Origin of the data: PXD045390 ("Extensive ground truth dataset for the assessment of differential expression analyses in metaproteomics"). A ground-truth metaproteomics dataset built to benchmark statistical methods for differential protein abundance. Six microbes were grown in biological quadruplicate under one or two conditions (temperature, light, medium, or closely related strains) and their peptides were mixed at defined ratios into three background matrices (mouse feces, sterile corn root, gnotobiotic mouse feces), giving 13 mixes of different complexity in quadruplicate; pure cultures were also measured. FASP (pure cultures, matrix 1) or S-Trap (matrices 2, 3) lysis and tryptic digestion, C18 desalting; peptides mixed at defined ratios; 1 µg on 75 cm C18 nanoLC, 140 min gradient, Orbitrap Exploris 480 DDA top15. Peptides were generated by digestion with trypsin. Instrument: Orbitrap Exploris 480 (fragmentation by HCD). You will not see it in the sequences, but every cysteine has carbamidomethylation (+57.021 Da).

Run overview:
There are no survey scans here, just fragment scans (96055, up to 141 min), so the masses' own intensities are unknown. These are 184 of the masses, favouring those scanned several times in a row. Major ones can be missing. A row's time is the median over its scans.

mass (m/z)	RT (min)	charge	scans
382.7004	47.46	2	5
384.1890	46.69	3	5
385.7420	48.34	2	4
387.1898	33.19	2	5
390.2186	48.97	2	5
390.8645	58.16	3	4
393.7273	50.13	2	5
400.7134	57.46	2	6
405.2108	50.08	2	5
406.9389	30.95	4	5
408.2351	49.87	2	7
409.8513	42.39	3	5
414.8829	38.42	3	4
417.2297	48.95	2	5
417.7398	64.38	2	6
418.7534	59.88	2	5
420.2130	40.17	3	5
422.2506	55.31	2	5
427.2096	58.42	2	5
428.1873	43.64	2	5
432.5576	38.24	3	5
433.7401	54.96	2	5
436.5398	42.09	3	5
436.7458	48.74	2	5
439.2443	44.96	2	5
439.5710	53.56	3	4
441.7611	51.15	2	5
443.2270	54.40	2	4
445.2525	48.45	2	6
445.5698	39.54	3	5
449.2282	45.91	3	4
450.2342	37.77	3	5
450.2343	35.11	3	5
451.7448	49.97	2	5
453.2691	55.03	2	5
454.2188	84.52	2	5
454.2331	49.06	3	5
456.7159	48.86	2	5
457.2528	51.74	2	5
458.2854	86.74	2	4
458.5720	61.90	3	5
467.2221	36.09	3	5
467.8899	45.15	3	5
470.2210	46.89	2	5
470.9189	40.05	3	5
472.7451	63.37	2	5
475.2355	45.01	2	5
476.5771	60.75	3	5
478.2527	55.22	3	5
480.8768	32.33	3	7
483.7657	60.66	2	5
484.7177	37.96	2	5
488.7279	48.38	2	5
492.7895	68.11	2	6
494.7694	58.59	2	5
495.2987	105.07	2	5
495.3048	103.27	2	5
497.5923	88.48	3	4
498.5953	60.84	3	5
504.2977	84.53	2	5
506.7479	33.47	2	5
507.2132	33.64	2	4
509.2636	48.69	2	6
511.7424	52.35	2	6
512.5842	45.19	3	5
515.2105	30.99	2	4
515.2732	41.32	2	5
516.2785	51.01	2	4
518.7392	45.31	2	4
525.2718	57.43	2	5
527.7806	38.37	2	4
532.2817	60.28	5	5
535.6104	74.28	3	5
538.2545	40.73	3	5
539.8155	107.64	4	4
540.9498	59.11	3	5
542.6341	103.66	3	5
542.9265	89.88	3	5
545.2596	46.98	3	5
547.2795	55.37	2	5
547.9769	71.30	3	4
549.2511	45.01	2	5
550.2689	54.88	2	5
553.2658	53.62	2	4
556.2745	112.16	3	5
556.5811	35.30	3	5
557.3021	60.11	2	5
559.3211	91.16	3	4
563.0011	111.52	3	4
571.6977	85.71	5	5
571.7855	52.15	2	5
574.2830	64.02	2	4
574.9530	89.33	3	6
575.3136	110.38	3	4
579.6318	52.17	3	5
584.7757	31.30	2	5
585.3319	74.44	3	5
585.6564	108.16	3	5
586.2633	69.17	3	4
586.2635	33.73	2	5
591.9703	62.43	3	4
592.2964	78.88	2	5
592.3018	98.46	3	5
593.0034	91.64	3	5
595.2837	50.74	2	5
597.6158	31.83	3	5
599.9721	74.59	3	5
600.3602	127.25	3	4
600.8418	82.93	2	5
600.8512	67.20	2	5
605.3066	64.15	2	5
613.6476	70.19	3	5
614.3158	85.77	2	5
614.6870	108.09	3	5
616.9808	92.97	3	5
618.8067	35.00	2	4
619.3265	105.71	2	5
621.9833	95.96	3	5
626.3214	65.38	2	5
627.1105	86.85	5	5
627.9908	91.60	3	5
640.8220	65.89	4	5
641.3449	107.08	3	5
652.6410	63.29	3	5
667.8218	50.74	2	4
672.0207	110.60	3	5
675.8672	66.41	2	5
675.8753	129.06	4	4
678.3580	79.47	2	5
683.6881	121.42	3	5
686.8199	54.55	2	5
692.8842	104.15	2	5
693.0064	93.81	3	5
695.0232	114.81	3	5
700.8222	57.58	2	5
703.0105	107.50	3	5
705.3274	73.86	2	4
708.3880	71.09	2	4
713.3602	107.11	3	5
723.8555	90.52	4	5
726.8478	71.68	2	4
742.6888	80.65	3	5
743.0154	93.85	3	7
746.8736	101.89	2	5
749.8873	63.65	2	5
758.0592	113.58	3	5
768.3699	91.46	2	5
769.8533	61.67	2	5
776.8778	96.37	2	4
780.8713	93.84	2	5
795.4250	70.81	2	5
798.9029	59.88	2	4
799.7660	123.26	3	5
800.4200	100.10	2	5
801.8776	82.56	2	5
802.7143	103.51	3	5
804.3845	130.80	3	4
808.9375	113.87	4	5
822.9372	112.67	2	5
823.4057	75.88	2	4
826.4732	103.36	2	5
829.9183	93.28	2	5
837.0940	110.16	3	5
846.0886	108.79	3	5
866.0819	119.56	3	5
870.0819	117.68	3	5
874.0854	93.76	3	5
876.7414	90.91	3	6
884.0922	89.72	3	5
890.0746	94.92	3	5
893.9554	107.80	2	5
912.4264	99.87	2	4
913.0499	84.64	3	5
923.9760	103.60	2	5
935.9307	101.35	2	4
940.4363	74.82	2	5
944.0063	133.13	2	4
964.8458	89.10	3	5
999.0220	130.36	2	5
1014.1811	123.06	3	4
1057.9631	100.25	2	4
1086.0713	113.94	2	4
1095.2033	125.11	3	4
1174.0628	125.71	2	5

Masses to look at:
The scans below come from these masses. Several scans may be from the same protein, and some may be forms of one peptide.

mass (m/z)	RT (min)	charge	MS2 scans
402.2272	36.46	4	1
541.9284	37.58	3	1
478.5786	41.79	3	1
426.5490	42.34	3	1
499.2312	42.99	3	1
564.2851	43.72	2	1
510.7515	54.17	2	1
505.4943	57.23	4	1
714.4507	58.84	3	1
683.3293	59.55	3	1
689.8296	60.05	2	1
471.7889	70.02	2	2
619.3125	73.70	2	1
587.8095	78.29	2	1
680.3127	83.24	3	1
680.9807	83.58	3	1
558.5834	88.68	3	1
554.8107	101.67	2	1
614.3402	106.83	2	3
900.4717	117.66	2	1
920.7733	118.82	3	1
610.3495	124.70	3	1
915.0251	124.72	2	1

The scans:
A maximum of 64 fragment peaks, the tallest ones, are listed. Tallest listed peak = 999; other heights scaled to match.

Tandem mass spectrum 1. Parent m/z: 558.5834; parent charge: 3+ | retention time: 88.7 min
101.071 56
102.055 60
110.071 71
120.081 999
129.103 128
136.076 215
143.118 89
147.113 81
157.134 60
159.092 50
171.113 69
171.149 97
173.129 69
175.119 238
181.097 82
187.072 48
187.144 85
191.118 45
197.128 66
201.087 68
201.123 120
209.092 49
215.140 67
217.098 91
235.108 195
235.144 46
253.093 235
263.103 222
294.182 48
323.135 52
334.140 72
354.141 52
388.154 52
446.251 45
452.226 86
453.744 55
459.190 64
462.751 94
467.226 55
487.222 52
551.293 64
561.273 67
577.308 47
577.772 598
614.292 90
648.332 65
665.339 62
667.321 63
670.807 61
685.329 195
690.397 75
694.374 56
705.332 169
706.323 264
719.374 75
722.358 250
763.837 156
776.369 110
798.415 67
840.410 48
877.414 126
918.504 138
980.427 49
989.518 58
Assignments: imm. F = 120.081, imm. Y = 136.076, imm. W = 159.092, y_1 = 175.119, int(DA) = 187.072, a_2 = 235.108, b_2 = 263.103, b_3 = 334.140, y_3 = 446.251, y_4 = 561.273, y_8^2 = 577.772, y_10^2 = 670.807, y_11^2 = 706.323, y_12^2 = 763.837
Proposed sequence: FDAADPYWFDRDR [0.99]
Protein: Transketolase (pRL100453, Q1M753, Rhizobium johnstonii)

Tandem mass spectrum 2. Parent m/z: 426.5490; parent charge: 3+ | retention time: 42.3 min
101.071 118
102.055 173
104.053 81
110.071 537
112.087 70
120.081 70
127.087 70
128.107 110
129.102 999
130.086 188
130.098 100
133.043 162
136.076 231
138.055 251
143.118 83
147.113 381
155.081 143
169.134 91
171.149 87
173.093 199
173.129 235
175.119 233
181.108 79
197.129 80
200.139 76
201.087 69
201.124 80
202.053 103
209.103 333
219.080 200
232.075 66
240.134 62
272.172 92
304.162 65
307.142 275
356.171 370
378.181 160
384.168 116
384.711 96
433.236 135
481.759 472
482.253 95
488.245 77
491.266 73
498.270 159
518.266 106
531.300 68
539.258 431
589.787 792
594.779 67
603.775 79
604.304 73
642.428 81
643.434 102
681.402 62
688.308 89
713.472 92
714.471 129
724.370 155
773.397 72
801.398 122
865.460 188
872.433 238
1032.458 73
Assignments: imm. M = 104.053, imm. R-NH3 = 112.087, y_1-H2O = 129.102, y_1-NH3 = 130.086, imm. C(cam) = 133.043, y_1 = 147.113, a_2 = 173.129, b_2 = 201.124, y_2 = 307.142, y_3 = 378.181, y_4 = 491.266, y_9^2 = 539.258, y_10^2 = 589.787
Proposed sequence: VTDRPSMIACK [0.99]
Protein: Transketolase (pRL100453, Q1M753, Rhizobium johnstonii)

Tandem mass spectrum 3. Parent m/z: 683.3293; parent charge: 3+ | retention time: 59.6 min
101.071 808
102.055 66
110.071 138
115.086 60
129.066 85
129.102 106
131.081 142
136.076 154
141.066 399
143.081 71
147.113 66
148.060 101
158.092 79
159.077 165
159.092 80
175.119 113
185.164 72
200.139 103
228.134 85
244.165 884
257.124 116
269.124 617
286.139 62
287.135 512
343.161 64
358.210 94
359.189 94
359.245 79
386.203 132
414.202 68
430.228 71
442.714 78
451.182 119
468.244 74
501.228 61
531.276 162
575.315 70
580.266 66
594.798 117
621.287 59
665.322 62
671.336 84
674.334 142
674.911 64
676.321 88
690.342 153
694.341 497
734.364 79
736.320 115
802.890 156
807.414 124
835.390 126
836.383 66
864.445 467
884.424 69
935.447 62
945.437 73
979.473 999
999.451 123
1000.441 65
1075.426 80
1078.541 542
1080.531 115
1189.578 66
Assignments: imm. Q = 101.071, imm. H = 110.071, a_2 = 115.086, b_2 = 143.081, y_1-NH3 = 158.092, imm. W = 159.092, y_1 = 175.119, b_3 = 257.124, int(IDG) = 286.139, y_7^2 = 414.202, y_8^2 = 442.714, y_5 = 575.315, b_5 = 580.266, y_12-NH3^2 = 676.321, y_6 = 690.342, y_13^2 = 734.364, y_14^2 = 802.890, y_8 = 884.424, b_8 = 935.447, y_17-H2O^2 = 979.473, y_9 = 999.451
Proposed sequence: AANWHVQQIDGHDTDAIR selected as M+1 [0.99]
Protein: Transketolase (pRL100453, Q1M753, Rhizobium johnstonii)

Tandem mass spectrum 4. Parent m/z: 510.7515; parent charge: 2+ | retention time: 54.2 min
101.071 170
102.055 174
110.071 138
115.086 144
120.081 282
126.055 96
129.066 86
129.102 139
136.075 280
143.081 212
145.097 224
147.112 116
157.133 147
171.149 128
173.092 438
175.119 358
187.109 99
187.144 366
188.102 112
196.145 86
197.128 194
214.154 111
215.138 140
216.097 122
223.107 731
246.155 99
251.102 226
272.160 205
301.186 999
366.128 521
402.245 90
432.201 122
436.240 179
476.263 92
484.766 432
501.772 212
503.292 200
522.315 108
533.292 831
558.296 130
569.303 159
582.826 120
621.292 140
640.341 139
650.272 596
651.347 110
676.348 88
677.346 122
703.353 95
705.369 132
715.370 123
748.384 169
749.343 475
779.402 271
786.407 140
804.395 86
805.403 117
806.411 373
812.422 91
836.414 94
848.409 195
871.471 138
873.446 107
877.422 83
Assignments: a_2 = 145.097, b_2 = 173.092, y_1 = 175.119, b_3 = 272.160, y_3 = 432.201, y_5 = 650.272, y_6 = 749.343, y_7 = 848.409
Proposed sequence: TAVVSMPCR [0.99]
Protein: Transketolase (pRL100453, Q1M753, Rhizobium johnstonii)

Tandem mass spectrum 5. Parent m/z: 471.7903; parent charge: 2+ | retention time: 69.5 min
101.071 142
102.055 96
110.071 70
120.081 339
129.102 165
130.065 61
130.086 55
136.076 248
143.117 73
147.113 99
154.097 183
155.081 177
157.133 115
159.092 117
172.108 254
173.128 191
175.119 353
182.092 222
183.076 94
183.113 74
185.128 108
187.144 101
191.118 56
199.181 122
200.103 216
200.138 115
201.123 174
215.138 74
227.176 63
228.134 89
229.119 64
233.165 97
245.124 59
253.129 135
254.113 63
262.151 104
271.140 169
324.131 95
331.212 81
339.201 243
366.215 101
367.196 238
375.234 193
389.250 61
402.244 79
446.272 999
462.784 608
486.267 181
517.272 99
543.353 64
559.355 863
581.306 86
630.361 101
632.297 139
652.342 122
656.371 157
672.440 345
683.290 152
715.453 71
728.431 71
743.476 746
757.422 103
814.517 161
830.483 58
Assignments: a_1 = 101.071, int(AL-CO) = 157.133, a_2 = 172.108, int(LS-CO) = 173.128, y_1 = 175.119, b_2-H2O = 182.092, b_2-NH3 = 183.076, int(LS-H2O) = 183.113, int(AL) = 185.128, int(LI-CO) = 199.181, b_2 = 200.103, int(LS) = 201.123, int(LI) = 227.176, y_2-NH3 = 245.124, b_3-H2O = 253.129, b_3-NH3 = 254.113, y_2 = 262.151, b_3 = 271.140, b_4-H2O = 366.215, b_4-NH3 = 367.196, y_3 = 375.234, y_4 = 446.272, p-H2O^2 = 462.784, y_5 = 559.355, y_6 = 672.440, y_7 = 743.476, y_8 = 814.517
Proposed sequence: QAALIALSR [0.99]
Protein: Transketolase (pRL100453, Q1M753, Rhizobium johnstonii)

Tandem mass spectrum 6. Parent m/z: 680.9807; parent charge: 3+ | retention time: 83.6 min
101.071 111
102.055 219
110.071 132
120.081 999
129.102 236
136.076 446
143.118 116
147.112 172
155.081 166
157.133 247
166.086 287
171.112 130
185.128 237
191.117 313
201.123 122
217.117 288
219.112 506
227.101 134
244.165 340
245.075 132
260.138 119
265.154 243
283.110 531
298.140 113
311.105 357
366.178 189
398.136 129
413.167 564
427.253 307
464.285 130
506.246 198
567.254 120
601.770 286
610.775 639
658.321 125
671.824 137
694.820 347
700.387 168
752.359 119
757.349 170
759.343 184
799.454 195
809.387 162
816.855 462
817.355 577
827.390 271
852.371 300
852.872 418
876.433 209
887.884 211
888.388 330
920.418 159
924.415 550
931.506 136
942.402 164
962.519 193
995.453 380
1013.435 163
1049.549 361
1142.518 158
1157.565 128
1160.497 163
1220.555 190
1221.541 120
Assignments: imm. E = 102.055, imm. H = 110.071, imm. F = 120.081, y_1 = 166.086, y_2 = 265.154, int(PAE) = 298.140, int(PAED) = 413.167, b_4 = 506.246, b_10^2 = 567.254, b_11-H2O^2 = 601.770, b_11^2 = 610.775, b_13^2 = 694.820, b_14^2 = 759.343, b_15^2 = 816.855, b_15^2 iso1 = 817.355, b_16^2 = 852.371, b_16^2 iso1 = 852.872, b_17^2 = 887.884, b_17^2 iso1 = 888.388
Proposed sequence: RPDHPWEGSASPAEDAAVF selected as M+2 [0.99]
Protein: Universal stress protein (uspF, Q1M927, Rhizobium johnstonii)

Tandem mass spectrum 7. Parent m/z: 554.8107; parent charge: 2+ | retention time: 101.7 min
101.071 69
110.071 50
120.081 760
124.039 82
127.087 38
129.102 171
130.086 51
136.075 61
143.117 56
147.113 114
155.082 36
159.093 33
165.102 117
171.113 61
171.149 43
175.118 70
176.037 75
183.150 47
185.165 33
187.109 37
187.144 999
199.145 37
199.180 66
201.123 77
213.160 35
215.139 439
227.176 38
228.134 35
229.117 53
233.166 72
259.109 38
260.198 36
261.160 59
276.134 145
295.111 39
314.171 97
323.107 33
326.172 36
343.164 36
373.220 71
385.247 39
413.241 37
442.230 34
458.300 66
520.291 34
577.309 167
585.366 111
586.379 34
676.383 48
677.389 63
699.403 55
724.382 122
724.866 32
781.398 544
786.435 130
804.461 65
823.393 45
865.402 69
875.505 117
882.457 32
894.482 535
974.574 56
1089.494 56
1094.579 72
Assignments: imm. F = 120.081, int(IG-CO) = 143.117, int(IG) = 171.113, y_1 = 175.118, a_2 = 187.144, int(II-CO) = 199.180, b_2 = 215.139, int(II) = 227.176, y_3 = 373.220, b_4 = 385.247, y_4 = 520.291, y_5 = 577.309, y_6 = 724.382, y_7 = 781.398, y_8 = 894.482
Proposed sequence: TIIGFGFPTR [0.99]
Protein: Transketolase (pRL100453, Q1M753, Rhizobium johnstonii)
Apparently also in the isolation window: FQVVDVVASMKPLTK (3+, m/z 554.65): y_1 = 147.113, b_2 = 276.134, y_4 = 458.300, y_7 = 804.461, y_8 = 875.505, y_9 = 974.574

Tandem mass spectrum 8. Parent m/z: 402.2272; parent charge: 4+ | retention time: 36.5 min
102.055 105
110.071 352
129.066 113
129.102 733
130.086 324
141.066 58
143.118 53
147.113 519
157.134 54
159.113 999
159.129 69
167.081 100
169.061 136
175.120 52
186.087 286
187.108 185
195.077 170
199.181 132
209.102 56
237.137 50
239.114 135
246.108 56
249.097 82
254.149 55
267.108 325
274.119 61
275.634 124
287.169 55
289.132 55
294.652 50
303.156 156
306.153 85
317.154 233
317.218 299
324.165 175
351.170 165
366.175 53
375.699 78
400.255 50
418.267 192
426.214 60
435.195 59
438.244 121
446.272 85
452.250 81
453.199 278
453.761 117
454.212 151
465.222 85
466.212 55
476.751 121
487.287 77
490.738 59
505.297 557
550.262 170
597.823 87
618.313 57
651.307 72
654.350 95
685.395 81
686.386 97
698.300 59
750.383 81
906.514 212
Assignments: -
Proposed sequence: unassigned
Part of the spectrum fits: SVHEPM(+15.99)STGLK (3+, m/z 401.20): y_1 = 147.113, b_2 = 187.108, y_3 = 317.218, b_3 = 324.165, y_4 = 418.267, y_5 = 505.297, b_5 = 550.262

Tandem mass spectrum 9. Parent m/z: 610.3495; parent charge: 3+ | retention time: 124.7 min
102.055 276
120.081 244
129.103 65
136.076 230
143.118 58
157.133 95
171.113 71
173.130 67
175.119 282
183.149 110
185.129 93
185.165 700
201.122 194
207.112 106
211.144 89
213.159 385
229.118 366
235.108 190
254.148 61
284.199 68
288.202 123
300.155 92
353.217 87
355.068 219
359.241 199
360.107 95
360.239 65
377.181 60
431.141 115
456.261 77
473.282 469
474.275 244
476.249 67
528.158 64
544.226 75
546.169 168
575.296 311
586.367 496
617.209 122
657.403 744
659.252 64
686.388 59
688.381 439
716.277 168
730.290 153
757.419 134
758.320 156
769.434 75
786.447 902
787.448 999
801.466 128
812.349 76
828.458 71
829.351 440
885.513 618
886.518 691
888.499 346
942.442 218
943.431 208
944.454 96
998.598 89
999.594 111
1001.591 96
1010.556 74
Assignments: imm. Y = 136.076, y_1 = 175.119, a_2 = 207.112, y_4-NH3^2 = 229.118, b_2 = 235.108, int(AAPL) = 353.217, b_5 = 476.249, y_5 = 575.296, b_7 = 686.388, y_6 = 688.381, b_8 = 757.419, y_7 = 801.466, b_9 = 828.458, y_8 = 888.499, y_9 = 1001.591, b_11-H2O = 1010.556
Proposed sequence: YAVAAPLAAISILTPAMR [0.95]; or YALAAPVAAISILTPAMR [0.05]
Another sequence also explains some of the peaks.
Protein: Lipid A 4'-phosphatase (lpxF, Q1WDN2, Rhizobium leguminosarum)
Apparently also in the isolation window: IVADDEDAIVEALNALR (3+, m/z 609.65): b_2 = 213.159, b_3 = 284.199, y_2 = 288.202, y_3 = 359.241, y_4 = 473.282, y_5 = 586.367, y_6 = 657.403, b_7 = 758.320, y_7 = 786.447, y_8 = 885.513, b_9 = 942.442, y_9 = 998.598

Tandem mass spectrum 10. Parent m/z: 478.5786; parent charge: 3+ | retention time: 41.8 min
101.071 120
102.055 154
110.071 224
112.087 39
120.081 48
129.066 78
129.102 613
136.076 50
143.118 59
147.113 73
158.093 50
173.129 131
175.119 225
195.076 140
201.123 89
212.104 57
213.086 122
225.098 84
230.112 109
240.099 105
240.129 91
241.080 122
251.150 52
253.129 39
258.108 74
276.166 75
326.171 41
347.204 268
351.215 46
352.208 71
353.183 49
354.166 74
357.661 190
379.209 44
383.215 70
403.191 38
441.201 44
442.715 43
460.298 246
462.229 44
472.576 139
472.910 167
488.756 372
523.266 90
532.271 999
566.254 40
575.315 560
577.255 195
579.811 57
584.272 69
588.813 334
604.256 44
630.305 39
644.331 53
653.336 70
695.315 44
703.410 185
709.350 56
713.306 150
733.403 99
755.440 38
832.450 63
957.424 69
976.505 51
Assignments: a_1 = 101.071, imm. E = 102.055, imm. R-NH3 = 112.087, y_1-NH3 = 158.093, int(LS-CO) = 173.129, y_1 = 175.119, int(LS) = 201.123, a_2 = 230.112, b_2-H2O = 240.099, b_2-NH3 = 241.080, b_2 = 258.108, y_2 = 276.166, y_3 = 347.204, y_6^2 = 352.208, b_3-H2O = 353.183, b_3-NH3 = 354.166, b_4-NH3 = 441.201, p-H2O^3 = 472.576, p-H2O^3 iso1 = 472.910, y_9^2 = 488.756, y_10-H2O^2 = 523.266, y_10^2 = 532.271, y_5 = 575.315, y_11-H2O^2 = 579.811, b_6-H2O = 584.272, y_11^2 = 588.813, b_12^2 = 630.305, y_12-H2O^2 = 644.331, y_12^2 = 653.336, y_6 = 703.410, b_7-H2O = 713.306, y_7 = 832.450, y_9 = 976.505
Proposed sequence: QELSGSEKDLATR [0.99]
Protein: Transketolase (pRL100453, Q1M753, Rhizobium johnstonii)

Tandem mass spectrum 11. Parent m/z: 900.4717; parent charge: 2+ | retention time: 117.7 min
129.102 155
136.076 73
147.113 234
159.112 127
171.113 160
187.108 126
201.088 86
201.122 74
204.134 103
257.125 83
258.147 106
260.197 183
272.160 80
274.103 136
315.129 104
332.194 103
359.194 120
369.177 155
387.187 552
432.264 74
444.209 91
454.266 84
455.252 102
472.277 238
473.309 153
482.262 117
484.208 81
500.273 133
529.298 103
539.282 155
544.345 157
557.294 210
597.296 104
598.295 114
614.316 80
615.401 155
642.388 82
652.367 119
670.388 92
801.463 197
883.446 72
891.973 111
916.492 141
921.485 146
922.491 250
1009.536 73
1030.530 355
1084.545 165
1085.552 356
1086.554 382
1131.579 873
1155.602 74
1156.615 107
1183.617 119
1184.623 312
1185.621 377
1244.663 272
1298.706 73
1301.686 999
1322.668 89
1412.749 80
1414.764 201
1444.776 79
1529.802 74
Assignments: -
Proposed sequence: no peptide assigned
Part of the spectrum fits: IGTDLGLTNDWAANVIK (2+, m/z 900.98): y_1 = 147.113, b_2 = 171.113, y_2 = 260.197, b_3 = 272.160, b_4 = 387.187, y_4 = 473.309, b_5 = 500.273, y_5 = 544.345, b_6 = 557.294, y_7 = 801.463, y_8 = 916.492, y_9 = 1030.530, y_10 = 1131.579, y_11 = 1244.663, y_12 = 1301.686, y_13 = 1414.764, y_14 = 1529.802

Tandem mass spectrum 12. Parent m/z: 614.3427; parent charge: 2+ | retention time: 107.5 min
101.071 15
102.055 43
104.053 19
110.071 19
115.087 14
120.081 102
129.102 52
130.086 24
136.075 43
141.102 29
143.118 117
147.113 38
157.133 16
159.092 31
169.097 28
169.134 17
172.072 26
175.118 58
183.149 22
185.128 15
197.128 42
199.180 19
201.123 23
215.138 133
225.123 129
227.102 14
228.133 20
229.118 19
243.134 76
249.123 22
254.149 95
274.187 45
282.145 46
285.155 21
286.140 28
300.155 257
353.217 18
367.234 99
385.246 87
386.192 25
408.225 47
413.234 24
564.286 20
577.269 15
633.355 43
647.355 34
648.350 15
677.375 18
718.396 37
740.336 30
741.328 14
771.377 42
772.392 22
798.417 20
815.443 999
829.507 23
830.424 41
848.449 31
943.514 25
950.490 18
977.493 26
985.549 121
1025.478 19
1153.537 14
Assignments: a_1 = 102.055, imm. M = 104.053, int(PA-CO) = 141.102, int(PA) = 169.097, y_1 = 175.118, int(EV-CO) = 201.123, a_2 = 215.138, b_2-H2O = 225.123, int(EV) = 229.118, b_2 = 243.134, y_2 = 274.187, b_3-H2O = 282.145, b_3 = 300.155, y_7^2 = 408.225, y_5 = 647.355, y_6 = 718.396, y_7-NH3 = 798.417, y_7 = 815.443, y_9 = 985.549
Proposed sequence: ELGIPAMIEVR [0.99]
Protein: Universal stress protein (uspF, Q1M927, Rhizobium johnstonii)

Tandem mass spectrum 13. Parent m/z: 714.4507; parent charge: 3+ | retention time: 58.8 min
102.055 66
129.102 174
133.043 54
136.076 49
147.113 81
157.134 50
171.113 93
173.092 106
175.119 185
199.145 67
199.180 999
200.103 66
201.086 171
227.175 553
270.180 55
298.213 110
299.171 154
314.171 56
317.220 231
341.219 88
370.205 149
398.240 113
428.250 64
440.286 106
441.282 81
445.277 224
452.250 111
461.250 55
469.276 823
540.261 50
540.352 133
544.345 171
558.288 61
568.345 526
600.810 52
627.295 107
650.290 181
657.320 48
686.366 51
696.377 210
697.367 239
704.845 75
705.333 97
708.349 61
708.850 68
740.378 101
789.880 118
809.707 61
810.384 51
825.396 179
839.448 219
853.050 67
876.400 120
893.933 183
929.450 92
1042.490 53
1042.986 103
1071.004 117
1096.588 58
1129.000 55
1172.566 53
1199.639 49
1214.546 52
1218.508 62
Assignments: -
Proposed sequence: no confident match

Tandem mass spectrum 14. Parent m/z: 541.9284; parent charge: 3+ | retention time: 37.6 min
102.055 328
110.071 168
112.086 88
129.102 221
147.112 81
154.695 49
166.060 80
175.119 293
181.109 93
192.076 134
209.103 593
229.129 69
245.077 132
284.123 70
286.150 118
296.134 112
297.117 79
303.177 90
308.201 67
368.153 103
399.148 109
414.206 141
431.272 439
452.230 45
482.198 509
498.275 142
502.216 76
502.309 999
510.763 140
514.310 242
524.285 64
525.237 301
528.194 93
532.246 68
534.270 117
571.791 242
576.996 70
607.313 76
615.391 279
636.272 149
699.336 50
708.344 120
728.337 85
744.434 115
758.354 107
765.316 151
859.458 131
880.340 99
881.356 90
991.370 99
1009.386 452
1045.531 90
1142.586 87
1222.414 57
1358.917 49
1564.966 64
Assignments: imm. E = 102.055, imm. H = 110.071, imm. R-NH3 = 112.086, y_1-H2O = 129.102, y_1 = 147.112, a_2 = 181.109, b_2 = 209.103, int(ED) = 245.077, int(DAP) = 284.123, b_3 = 296.134, y_6^2 = 308.201, int(PGED) = 399.148, y_4 = 431.272, b_5 = 482.198, y_5 = 502.309, int(PGEDE) = 528.194, y_11^2 = 571.791, y_12^2 = 607.313, y_6 = 615.391, b_7 = 636.272, y_14-H2O^2 = 699.336, y_14^2 = 708.344, y_7 = 744.434, b_8 = 765.316, y_8 = 859.458, b_9 = 880.340, b_10-H2O = 991.370, b_10 = 1009.386, y_10 = 1045.531, y_11 = 1142.586
Proposed sequence: AHSDAPGEDEIAGARK [0.99]
Protein: Transketolase (pRL100453, Q1M753, Rhizobium johnstonii)

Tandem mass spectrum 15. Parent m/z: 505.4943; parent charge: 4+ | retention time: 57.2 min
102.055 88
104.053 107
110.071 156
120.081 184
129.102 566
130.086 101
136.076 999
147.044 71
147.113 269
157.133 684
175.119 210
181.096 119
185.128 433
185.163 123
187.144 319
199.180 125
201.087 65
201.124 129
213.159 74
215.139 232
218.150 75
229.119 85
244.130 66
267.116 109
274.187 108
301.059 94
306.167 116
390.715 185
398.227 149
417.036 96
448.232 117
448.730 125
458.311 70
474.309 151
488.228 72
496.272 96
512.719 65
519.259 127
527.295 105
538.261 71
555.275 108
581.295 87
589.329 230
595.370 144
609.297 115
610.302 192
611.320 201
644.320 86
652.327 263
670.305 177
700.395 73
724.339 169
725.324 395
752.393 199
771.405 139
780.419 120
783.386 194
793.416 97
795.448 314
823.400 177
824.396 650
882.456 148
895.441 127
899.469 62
Assignments: -
Proposed sequence: unidentified

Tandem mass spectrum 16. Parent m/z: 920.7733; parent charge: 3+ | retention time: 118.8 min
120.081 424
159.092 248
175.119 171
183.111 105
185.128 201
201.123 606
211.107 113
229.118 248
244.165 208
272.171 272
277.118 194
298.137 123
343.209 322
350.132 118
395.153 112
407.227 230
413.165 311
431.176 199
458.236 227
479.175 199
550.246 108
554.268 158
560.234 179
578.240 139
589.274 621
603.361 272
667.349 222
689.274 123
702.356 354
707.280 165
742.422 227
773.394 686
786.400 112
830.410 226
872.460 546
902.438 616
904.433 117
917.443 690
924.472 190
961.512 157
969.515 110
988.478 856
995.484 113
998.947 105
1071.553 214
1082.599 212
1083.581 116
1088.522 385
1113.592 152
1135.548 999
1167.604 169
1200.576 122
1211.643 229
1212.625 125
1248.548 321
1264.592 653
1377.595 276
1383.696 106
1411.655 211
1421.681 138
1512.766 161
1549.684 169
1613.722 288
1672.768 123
Assignments: imm. W = 159.092, y_1 = 175.119, b_2 = 185.128, y_2 = 272.171, y_3 = 343.209, y_4 = 458.236, y_5 = 589.274, b_5 = 603.361, y_6 = 702.356, y_7 = 773.394, b_8 = 872.460, y_8 = 902.438, b_9 = 969.515, b_10 = 1082.599, y_9 = 1088.522, b_11 = 1211.643, y_10 = 1248.548, y_11 = 1377.595, b_14 = 1512.766, y_13 = 1549.684
Proposed sequence: LAVYRPGDPIETAECWEAIMDAPR [0.99]
Protein: Transketolase (pRL100453, Q1M753, Rhizobium johnstonii)
Apparently also in the isolation window: EVSDFEFASYLM(+15.99)YPK (2+, m/z 921.41): b_2 = 229.118, y_2 = 244.165, y_3 = 407.227, b_4 = 431.176, y_5 = 667.349, y_6 = 830.410, y_7 = 917.443, y_8 = 988.478, y_9 = 1135.548, y_10 = 1264.592, y_11 = 1411.655, y_13 = 1613.722

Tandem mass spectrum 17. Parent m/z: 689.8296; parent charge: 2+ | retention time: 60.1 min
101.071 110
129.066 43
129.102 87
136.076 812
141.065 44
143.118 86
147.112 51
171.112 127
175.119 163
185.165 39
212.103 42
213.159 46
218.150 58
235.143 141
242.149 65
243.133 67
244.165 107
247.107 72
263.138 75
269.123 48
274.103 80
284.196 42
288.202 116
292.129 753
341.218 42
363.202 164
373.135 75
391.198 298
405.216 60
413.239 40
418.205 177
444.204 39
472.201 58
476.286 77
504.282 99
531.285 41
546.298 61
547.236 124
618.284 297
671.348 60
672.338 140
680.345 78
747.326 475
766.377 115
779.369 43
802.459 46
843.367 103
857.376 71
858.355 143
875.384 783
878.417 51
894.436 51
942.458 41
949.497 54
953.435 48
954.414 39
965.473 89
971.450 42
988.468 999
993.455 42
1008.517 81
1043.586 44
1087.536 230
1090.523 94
Assignments: a_2 = 101.071, b_2 = 129.066, imm. Y = 136.076, y_1 = 175.119, int(VL-CO) = 185.165, int(VL) = 213.159, int(YV-CO) = 235.143, int(LQ) = 242.149, int(YV) = 263.138, b_3 = 292.129, int(VLQ) = 341.218, a_4 = 363.202, int(EGGE) = 373.135, b_4 = 391.198, y_4 = 418.205, a_5 = 476.286, b_5 = 504.282, y_6 = 618.284, y_7 = 747.326, y_8-H2O = 857.376, y_8-NH3 = 858.355, y_8 = 875.384, y_9-NH3 = 971.450, y_9 = 988.468, y_10 = 1087.536
Proposed sequence: GAYVLQEAEGGER [0.99]
Protein: Transketolase (pRL100453, Q1M753, Rhizobium johnstonii)

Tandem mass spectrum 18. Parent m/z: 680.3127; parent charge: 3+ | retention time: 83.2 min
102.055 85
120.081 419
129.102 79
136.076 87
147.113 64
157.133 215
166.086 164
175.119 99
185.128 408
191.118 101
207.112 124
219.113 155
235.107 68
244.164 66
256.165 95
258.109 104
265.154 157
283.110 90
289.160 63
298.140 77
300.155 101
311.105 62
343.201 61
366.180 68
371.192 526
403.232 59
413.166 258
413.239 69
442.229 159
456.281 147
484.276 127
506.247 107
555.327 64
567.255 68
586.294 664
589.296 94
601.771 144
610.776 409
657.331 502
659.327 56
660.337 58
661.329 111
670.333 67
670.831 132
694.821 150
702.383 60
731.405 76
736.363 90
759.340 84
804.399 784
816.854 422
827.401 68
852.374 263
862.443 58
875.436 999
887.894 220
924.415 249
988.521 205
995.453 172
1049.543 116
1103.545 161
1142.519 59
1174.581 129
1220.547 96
Assignments: imm. E = 102.055, imm. F = 120.081, y_1 = 166.086, int(DAA) = 258.109, y_2 = 265.154, int(PAE) = 298.140, int(PAED) = 413.166, b_4 = 506.247, b_10^2 = 567.255, b_11-H2O^2 = 601.771, b_11^2 = 610.776, b_13^2 = 694.821, b_14^2 = 759.340, b_15^2 = 816.854, b_16^2 = 852.374, b_17^2 = 887.894, b_11 = 1220.547
Proposed sequence: RPDHPWEGSASPAEDAAVF [0.99]
Protein: Universal stress protein (uspF, Q1M927, Rhizobium johnstonii)

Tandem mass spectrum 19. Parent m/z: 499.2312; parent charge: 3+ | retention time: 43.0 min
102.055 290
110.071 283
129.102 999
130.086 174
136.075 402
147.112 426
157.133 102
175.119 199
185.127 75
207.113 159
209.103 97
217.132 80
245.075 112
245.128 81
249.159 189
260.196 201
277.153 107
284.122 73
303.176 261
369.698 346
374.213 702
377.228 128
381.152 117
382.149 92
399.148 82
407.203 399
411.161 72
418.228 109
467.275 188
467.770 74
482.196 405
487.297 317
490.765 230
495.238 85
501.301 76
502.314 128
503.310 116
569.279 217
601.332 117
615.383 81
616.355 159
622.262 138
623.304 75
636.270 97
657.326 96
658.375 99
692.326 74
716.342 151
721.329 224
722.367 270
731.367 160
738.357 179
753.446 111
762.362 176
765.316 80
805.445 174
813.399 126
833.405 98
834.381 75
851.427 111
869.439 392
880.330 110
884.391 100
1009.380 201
Relative to scan 14, the neutral mass is about 128.09 Da lighter. Recurring here: scan 14's b_2, b_5, b_7, b_8, b_9 and b_10. Moved by the same mass: that scan's y_4 to 303.176 (y_3 here), y_5 to 374.213 (y_4 here), y_6 to 487.297 (y_5 here), y_8 to 731.367 (y_7 here).
Assignments: imm. E = 102.055, imm. H = 110.071, y_1 = 175.119, b_2 = 209.103, int(DAP) = 284.122, y_3 = 303.176, y_4 = 374.213, int(PGED) = 399.148, b_4 = 411.161, b_5 = 482.196, y_5 = 487.297, b_7 = 636.270, y_7 = 731.367, b_8 = 765.316, b_9 = 880.330, b_10 = 1009.380
Proposed sequence: AHSDAPGEDEIAGAR [0.99]
Protein: Transketolase (pRL100453, Q1M753, Rhizobium johnstonii)
Apparently also in the isolation window: KFVM(+15.99)SELK (2+, m/z 499.27): y_1 = 147.112, y_2 = 260.196, y_5 = 623.304, y_6 = 722.367, b_7 = 851.427, y_7 = 869.439

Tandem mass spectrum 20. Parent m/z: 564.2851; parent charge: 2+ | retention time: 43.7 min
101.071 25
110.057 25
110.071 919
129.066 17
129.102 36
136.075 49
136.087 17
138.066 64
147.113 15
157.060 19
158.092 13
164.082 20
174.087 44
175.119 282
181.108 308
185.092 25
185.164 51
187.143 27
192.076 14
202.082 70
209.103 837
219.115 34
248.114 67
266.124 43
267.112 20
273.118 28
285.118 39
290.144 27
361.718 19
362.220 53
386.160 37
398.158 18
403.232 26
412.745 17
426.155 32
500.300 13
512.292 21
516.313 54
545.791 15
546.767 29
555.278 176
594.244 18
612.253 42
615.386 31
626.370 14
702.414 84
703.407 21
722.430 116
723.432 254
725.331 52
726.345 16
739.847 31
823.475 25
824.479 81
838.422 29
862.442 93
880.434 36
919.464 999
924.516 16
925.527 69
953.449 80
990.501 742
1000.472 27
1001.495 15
Assignments: int(AG-CO) = 101.071, imm. H = 110.071, int(AG) = 129.066, y_1-NH3 = 158.092, y_1 = 175.119, a_2 = 181.108, b_2 = 209.103, b_3-H2O = 248.114, b_3 = 266.124, y_2-NH3 = 273.118, y_2 = 290.144, a_4 = 398.158, y_3 = 403.232, b_4 = 426.155, y_4 = 516.313, p-H2O^2 = 555.278, b_6-H2O = 594.244, b_6 = 612.253, y_5 = 615.386, y_6 = 702.414, b_7 = 725.331, b_8 = 838.422, y_7 = 862.442, y_8 = 919.464, b_9 = 953.449, y_9 = 990.501
Proposed sequence: HAGCSVLIDR [0.99]
Protein: Universal stress protein (uspF, Q1M927, Rhizobium johnstonii)

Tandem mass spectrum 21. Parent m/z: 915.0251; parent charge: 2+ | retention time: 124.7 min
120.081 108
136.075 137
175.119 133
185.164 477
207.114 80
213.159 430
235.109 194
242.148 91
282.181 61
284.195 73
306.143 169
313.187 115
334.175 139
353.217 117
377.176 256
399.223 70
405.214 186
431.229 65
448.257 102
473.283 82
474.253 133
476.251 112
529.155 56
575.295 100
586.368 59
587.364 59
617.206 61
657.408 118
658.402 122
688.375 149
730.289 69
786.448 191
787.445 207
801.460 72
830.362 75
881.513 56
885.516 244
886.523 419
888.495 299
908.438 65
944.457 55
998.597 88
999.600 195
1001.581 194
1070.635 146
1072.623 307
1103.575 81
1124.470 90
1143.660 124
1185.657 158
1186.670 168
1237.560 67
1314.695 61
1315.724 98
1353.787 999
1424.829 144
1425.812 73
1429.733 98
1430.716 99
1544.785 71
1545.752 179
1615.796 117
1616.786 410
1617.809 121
Same neutral mass as scan 9, at another charge and at about the same time. The peaks in common include scan 9's b_2, b_5, y_1, y_5, y_6, y_7, y_8 and y_9.
Assignments: imm. Y = 136.075, y_1 = 175.119, a_2 = 207.114, b_2 = 235.109, int(AVA) = 242.148, int(APL) = 282.181, int(AVAA) = 313.187, b_3 = 334.175, int(AAPL) = 353.217, b_4 = 405.214, a_5 = 448.257, y_4 = 474.253, b_5 = 476.251, y_5 = 575.295, y_6 = 688.375, y_7 = 801.460, y_8 = 888.495, y_9 = 1001.581, y_10 = 1072.623, y_11 = 1143.660, y_13 = 1353.787, y_14 = 1424.829
Proposed sequence: YAVAAPLAAISILTPAMR [0.99]
Protein: Lipid A 4'-phosphatase (lpxF, Q1WDN2, Rhizobium leguminosarum)
Apparently also in the isolation window: IVADDEDAIVEALNALR (2+, m/z 913.98): b_2 = 213.159, b_3 = 284.195, b_4 = 399.223, y_4 = 473.283, y_5 = 586.368, y_6 = 657.408, y_7 = 786.448, y_8 = 885.516, y_9 = 998.597

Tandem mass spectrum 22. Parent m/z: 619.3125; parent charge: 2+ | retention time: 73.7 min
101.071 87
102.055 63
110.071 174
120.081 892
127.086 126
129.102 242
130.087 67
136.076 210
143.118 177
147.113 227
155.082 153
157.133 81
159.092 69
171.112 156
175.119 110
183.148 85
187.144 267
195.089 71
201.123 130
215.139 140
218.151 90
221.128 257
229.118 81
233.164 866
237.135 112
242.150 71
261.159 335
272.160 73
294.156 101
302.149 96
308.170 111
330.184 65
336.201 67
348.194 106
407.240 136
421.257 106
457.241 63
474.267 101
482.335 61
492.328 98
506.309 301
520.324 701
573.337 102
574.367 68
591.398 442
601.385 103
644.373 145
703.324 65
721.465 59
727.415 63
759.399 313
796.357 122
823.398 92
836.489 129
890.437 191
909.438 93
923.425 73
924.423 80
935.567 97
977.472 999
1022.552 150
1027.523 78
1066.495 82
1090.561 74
Assignments: imm. Q = 101.071, imm. F = 120.081, y_1-H2O = 129.102, y_1-NH3 = 130.087, int(AV-CO) = 143.118, y_1 = 147.113, int(AV) = 171.112, y_2-NH3 = 201.123, y_2 = 218.151, a_2 = 233.164, b_2 = 261.159, b_3-H2O = 330.184, b_3 = 348.194, y_4-NH3 = 457.241, y_4 = 474.267, y_5 = 573.337, y_6 = 644.373, y_7 = 759.399, y_8 = 890.437, y_9 = 977.472, y_10 = 1090.561
Proposed sequence: FLSMDAVQQAK [0.99]
Protein: Transketolase (pRL100453, Q1M753, Rhizobium johnstonii)

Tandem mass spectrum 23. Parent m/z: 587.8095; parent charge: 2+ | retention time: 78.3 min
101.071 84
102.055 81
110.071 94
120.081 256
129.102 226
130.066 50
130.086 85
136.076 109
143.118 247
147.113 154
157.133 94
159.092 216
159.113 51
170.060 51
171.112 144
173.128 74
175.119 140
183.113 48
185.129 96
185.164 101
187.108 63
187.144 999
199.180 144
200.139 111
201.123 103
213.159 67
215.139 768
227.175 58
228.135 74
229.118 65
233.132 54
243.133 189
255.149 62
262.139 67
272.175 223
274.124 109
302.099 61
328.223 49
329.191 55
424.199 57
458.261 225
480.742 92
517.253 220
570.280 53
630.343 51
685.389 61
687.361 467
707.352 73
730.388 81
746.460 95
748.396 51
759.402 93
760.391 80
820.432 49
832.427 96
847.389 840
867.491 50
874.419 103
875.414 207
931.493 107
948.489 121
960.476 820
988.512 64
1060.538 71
Assignments: int(GI-CO) = 143.118, int(GI) = 171.112, y_1 = 175.119, a_2 = 187.144, int(II-CO) = 199.180, b_2 = 215.139, int(II) = 227.175, int(GIG) = 228.135, y_2-NH3 = 255.149, y_2 = 272.175, int(IC) = 274.124, b_3 = 328.223, y_3 = 329.191, y_8^2 = 424.199, y_9^2 = 480.742, y_5 = 517.253, y_6 = 630.343, y_7 = 687.361, y_8 = 847.389, y_9 = 960.476
Proposed sequence: TIICGIGMGPR [0.99]
Protein: Universal stress protein (uspF, Q1M927, Rhizobium johnstonii)

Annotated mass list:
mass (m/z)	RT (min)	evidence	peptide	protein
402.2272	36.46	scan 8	not assigned	-
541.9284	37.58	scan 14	AHSDAPGEDEIAGARK	Transketolase (Q1M753)
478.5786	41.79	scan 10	QELSGSEKDLATR	Transketolase (Q1M753)
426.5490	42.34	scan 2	VTDRPSMIACK	Transketolase (Q1M753)
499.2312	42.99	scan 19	AHSDAPGEDEIAGAR	Transketolase (Q1M753)
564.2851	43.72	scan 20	HAGCSVLIDR	uspF
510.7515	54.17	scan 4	TAVVSMPCR	Transketolase (Q1M753)
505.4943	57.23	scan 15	not assigned	-
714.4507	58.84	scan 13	not assigned	-
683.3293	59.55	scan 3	AANWHVQQIDGHDTDAIR selected as M+1	Transketolase (Q1M753)
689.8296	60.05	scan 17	GAYVLQEAEGGER	Transketolase (Q1M753)
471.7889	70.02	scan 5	QAALIALSR	Transketolase (Q1M753)
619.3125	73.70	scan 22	FLSMDAVQQAK	Transketolase (Q1M753)
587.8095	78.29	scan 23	TIICGIGMGPR	uspF
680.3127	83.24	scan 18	RPDHPWEGSASPAEDAAVF	uspF
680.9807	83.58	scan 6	RPDHPWEGSASPAEDAAVF selected as M+2	uspF
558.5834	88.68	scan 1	FDAADPYWFDRDR	Transketolase (Q1M753)
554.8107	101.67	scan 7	TIIGFGFPTR	Transketolase (Q1M753)
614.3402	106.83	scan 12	ELGIPAMIEVR	uspF
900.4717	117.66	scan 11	not assigned	-
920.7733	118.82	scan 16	LAVYRPGDPIETAECWEAIMDAPR	Transketolase (Q1M753)
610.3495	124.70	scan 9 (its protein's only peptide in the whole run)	YAVAAPLAAISILTPAMR	lpxF (rests on one peptide)
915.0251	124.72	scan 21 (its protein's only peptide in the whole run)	YAVAAPLAAISILTPAMR	lpxF (rests on one peptide)

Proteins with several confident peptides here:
- Scans 1, 2, 3, 4, 5, 7, 10, 14, 16, 17, 19 and 22: 12 peptides of Transketolase (pRL100453, Q1M753, Rhizobium johnstonii). These scans cover residues 28-38, 62-74, 220-237, 246-266, 272-287, 356-368, 499-531, 550-562 and 590-598 of its 678 residues.
- Scans 6, 12, 18, 20 and 23: 4 peptides of Universal stress protein (uspF, Q1M927, Rhizobium johnstonii). These scans cover residues 4-14, 73-83 and 127-155 of its 155 residues.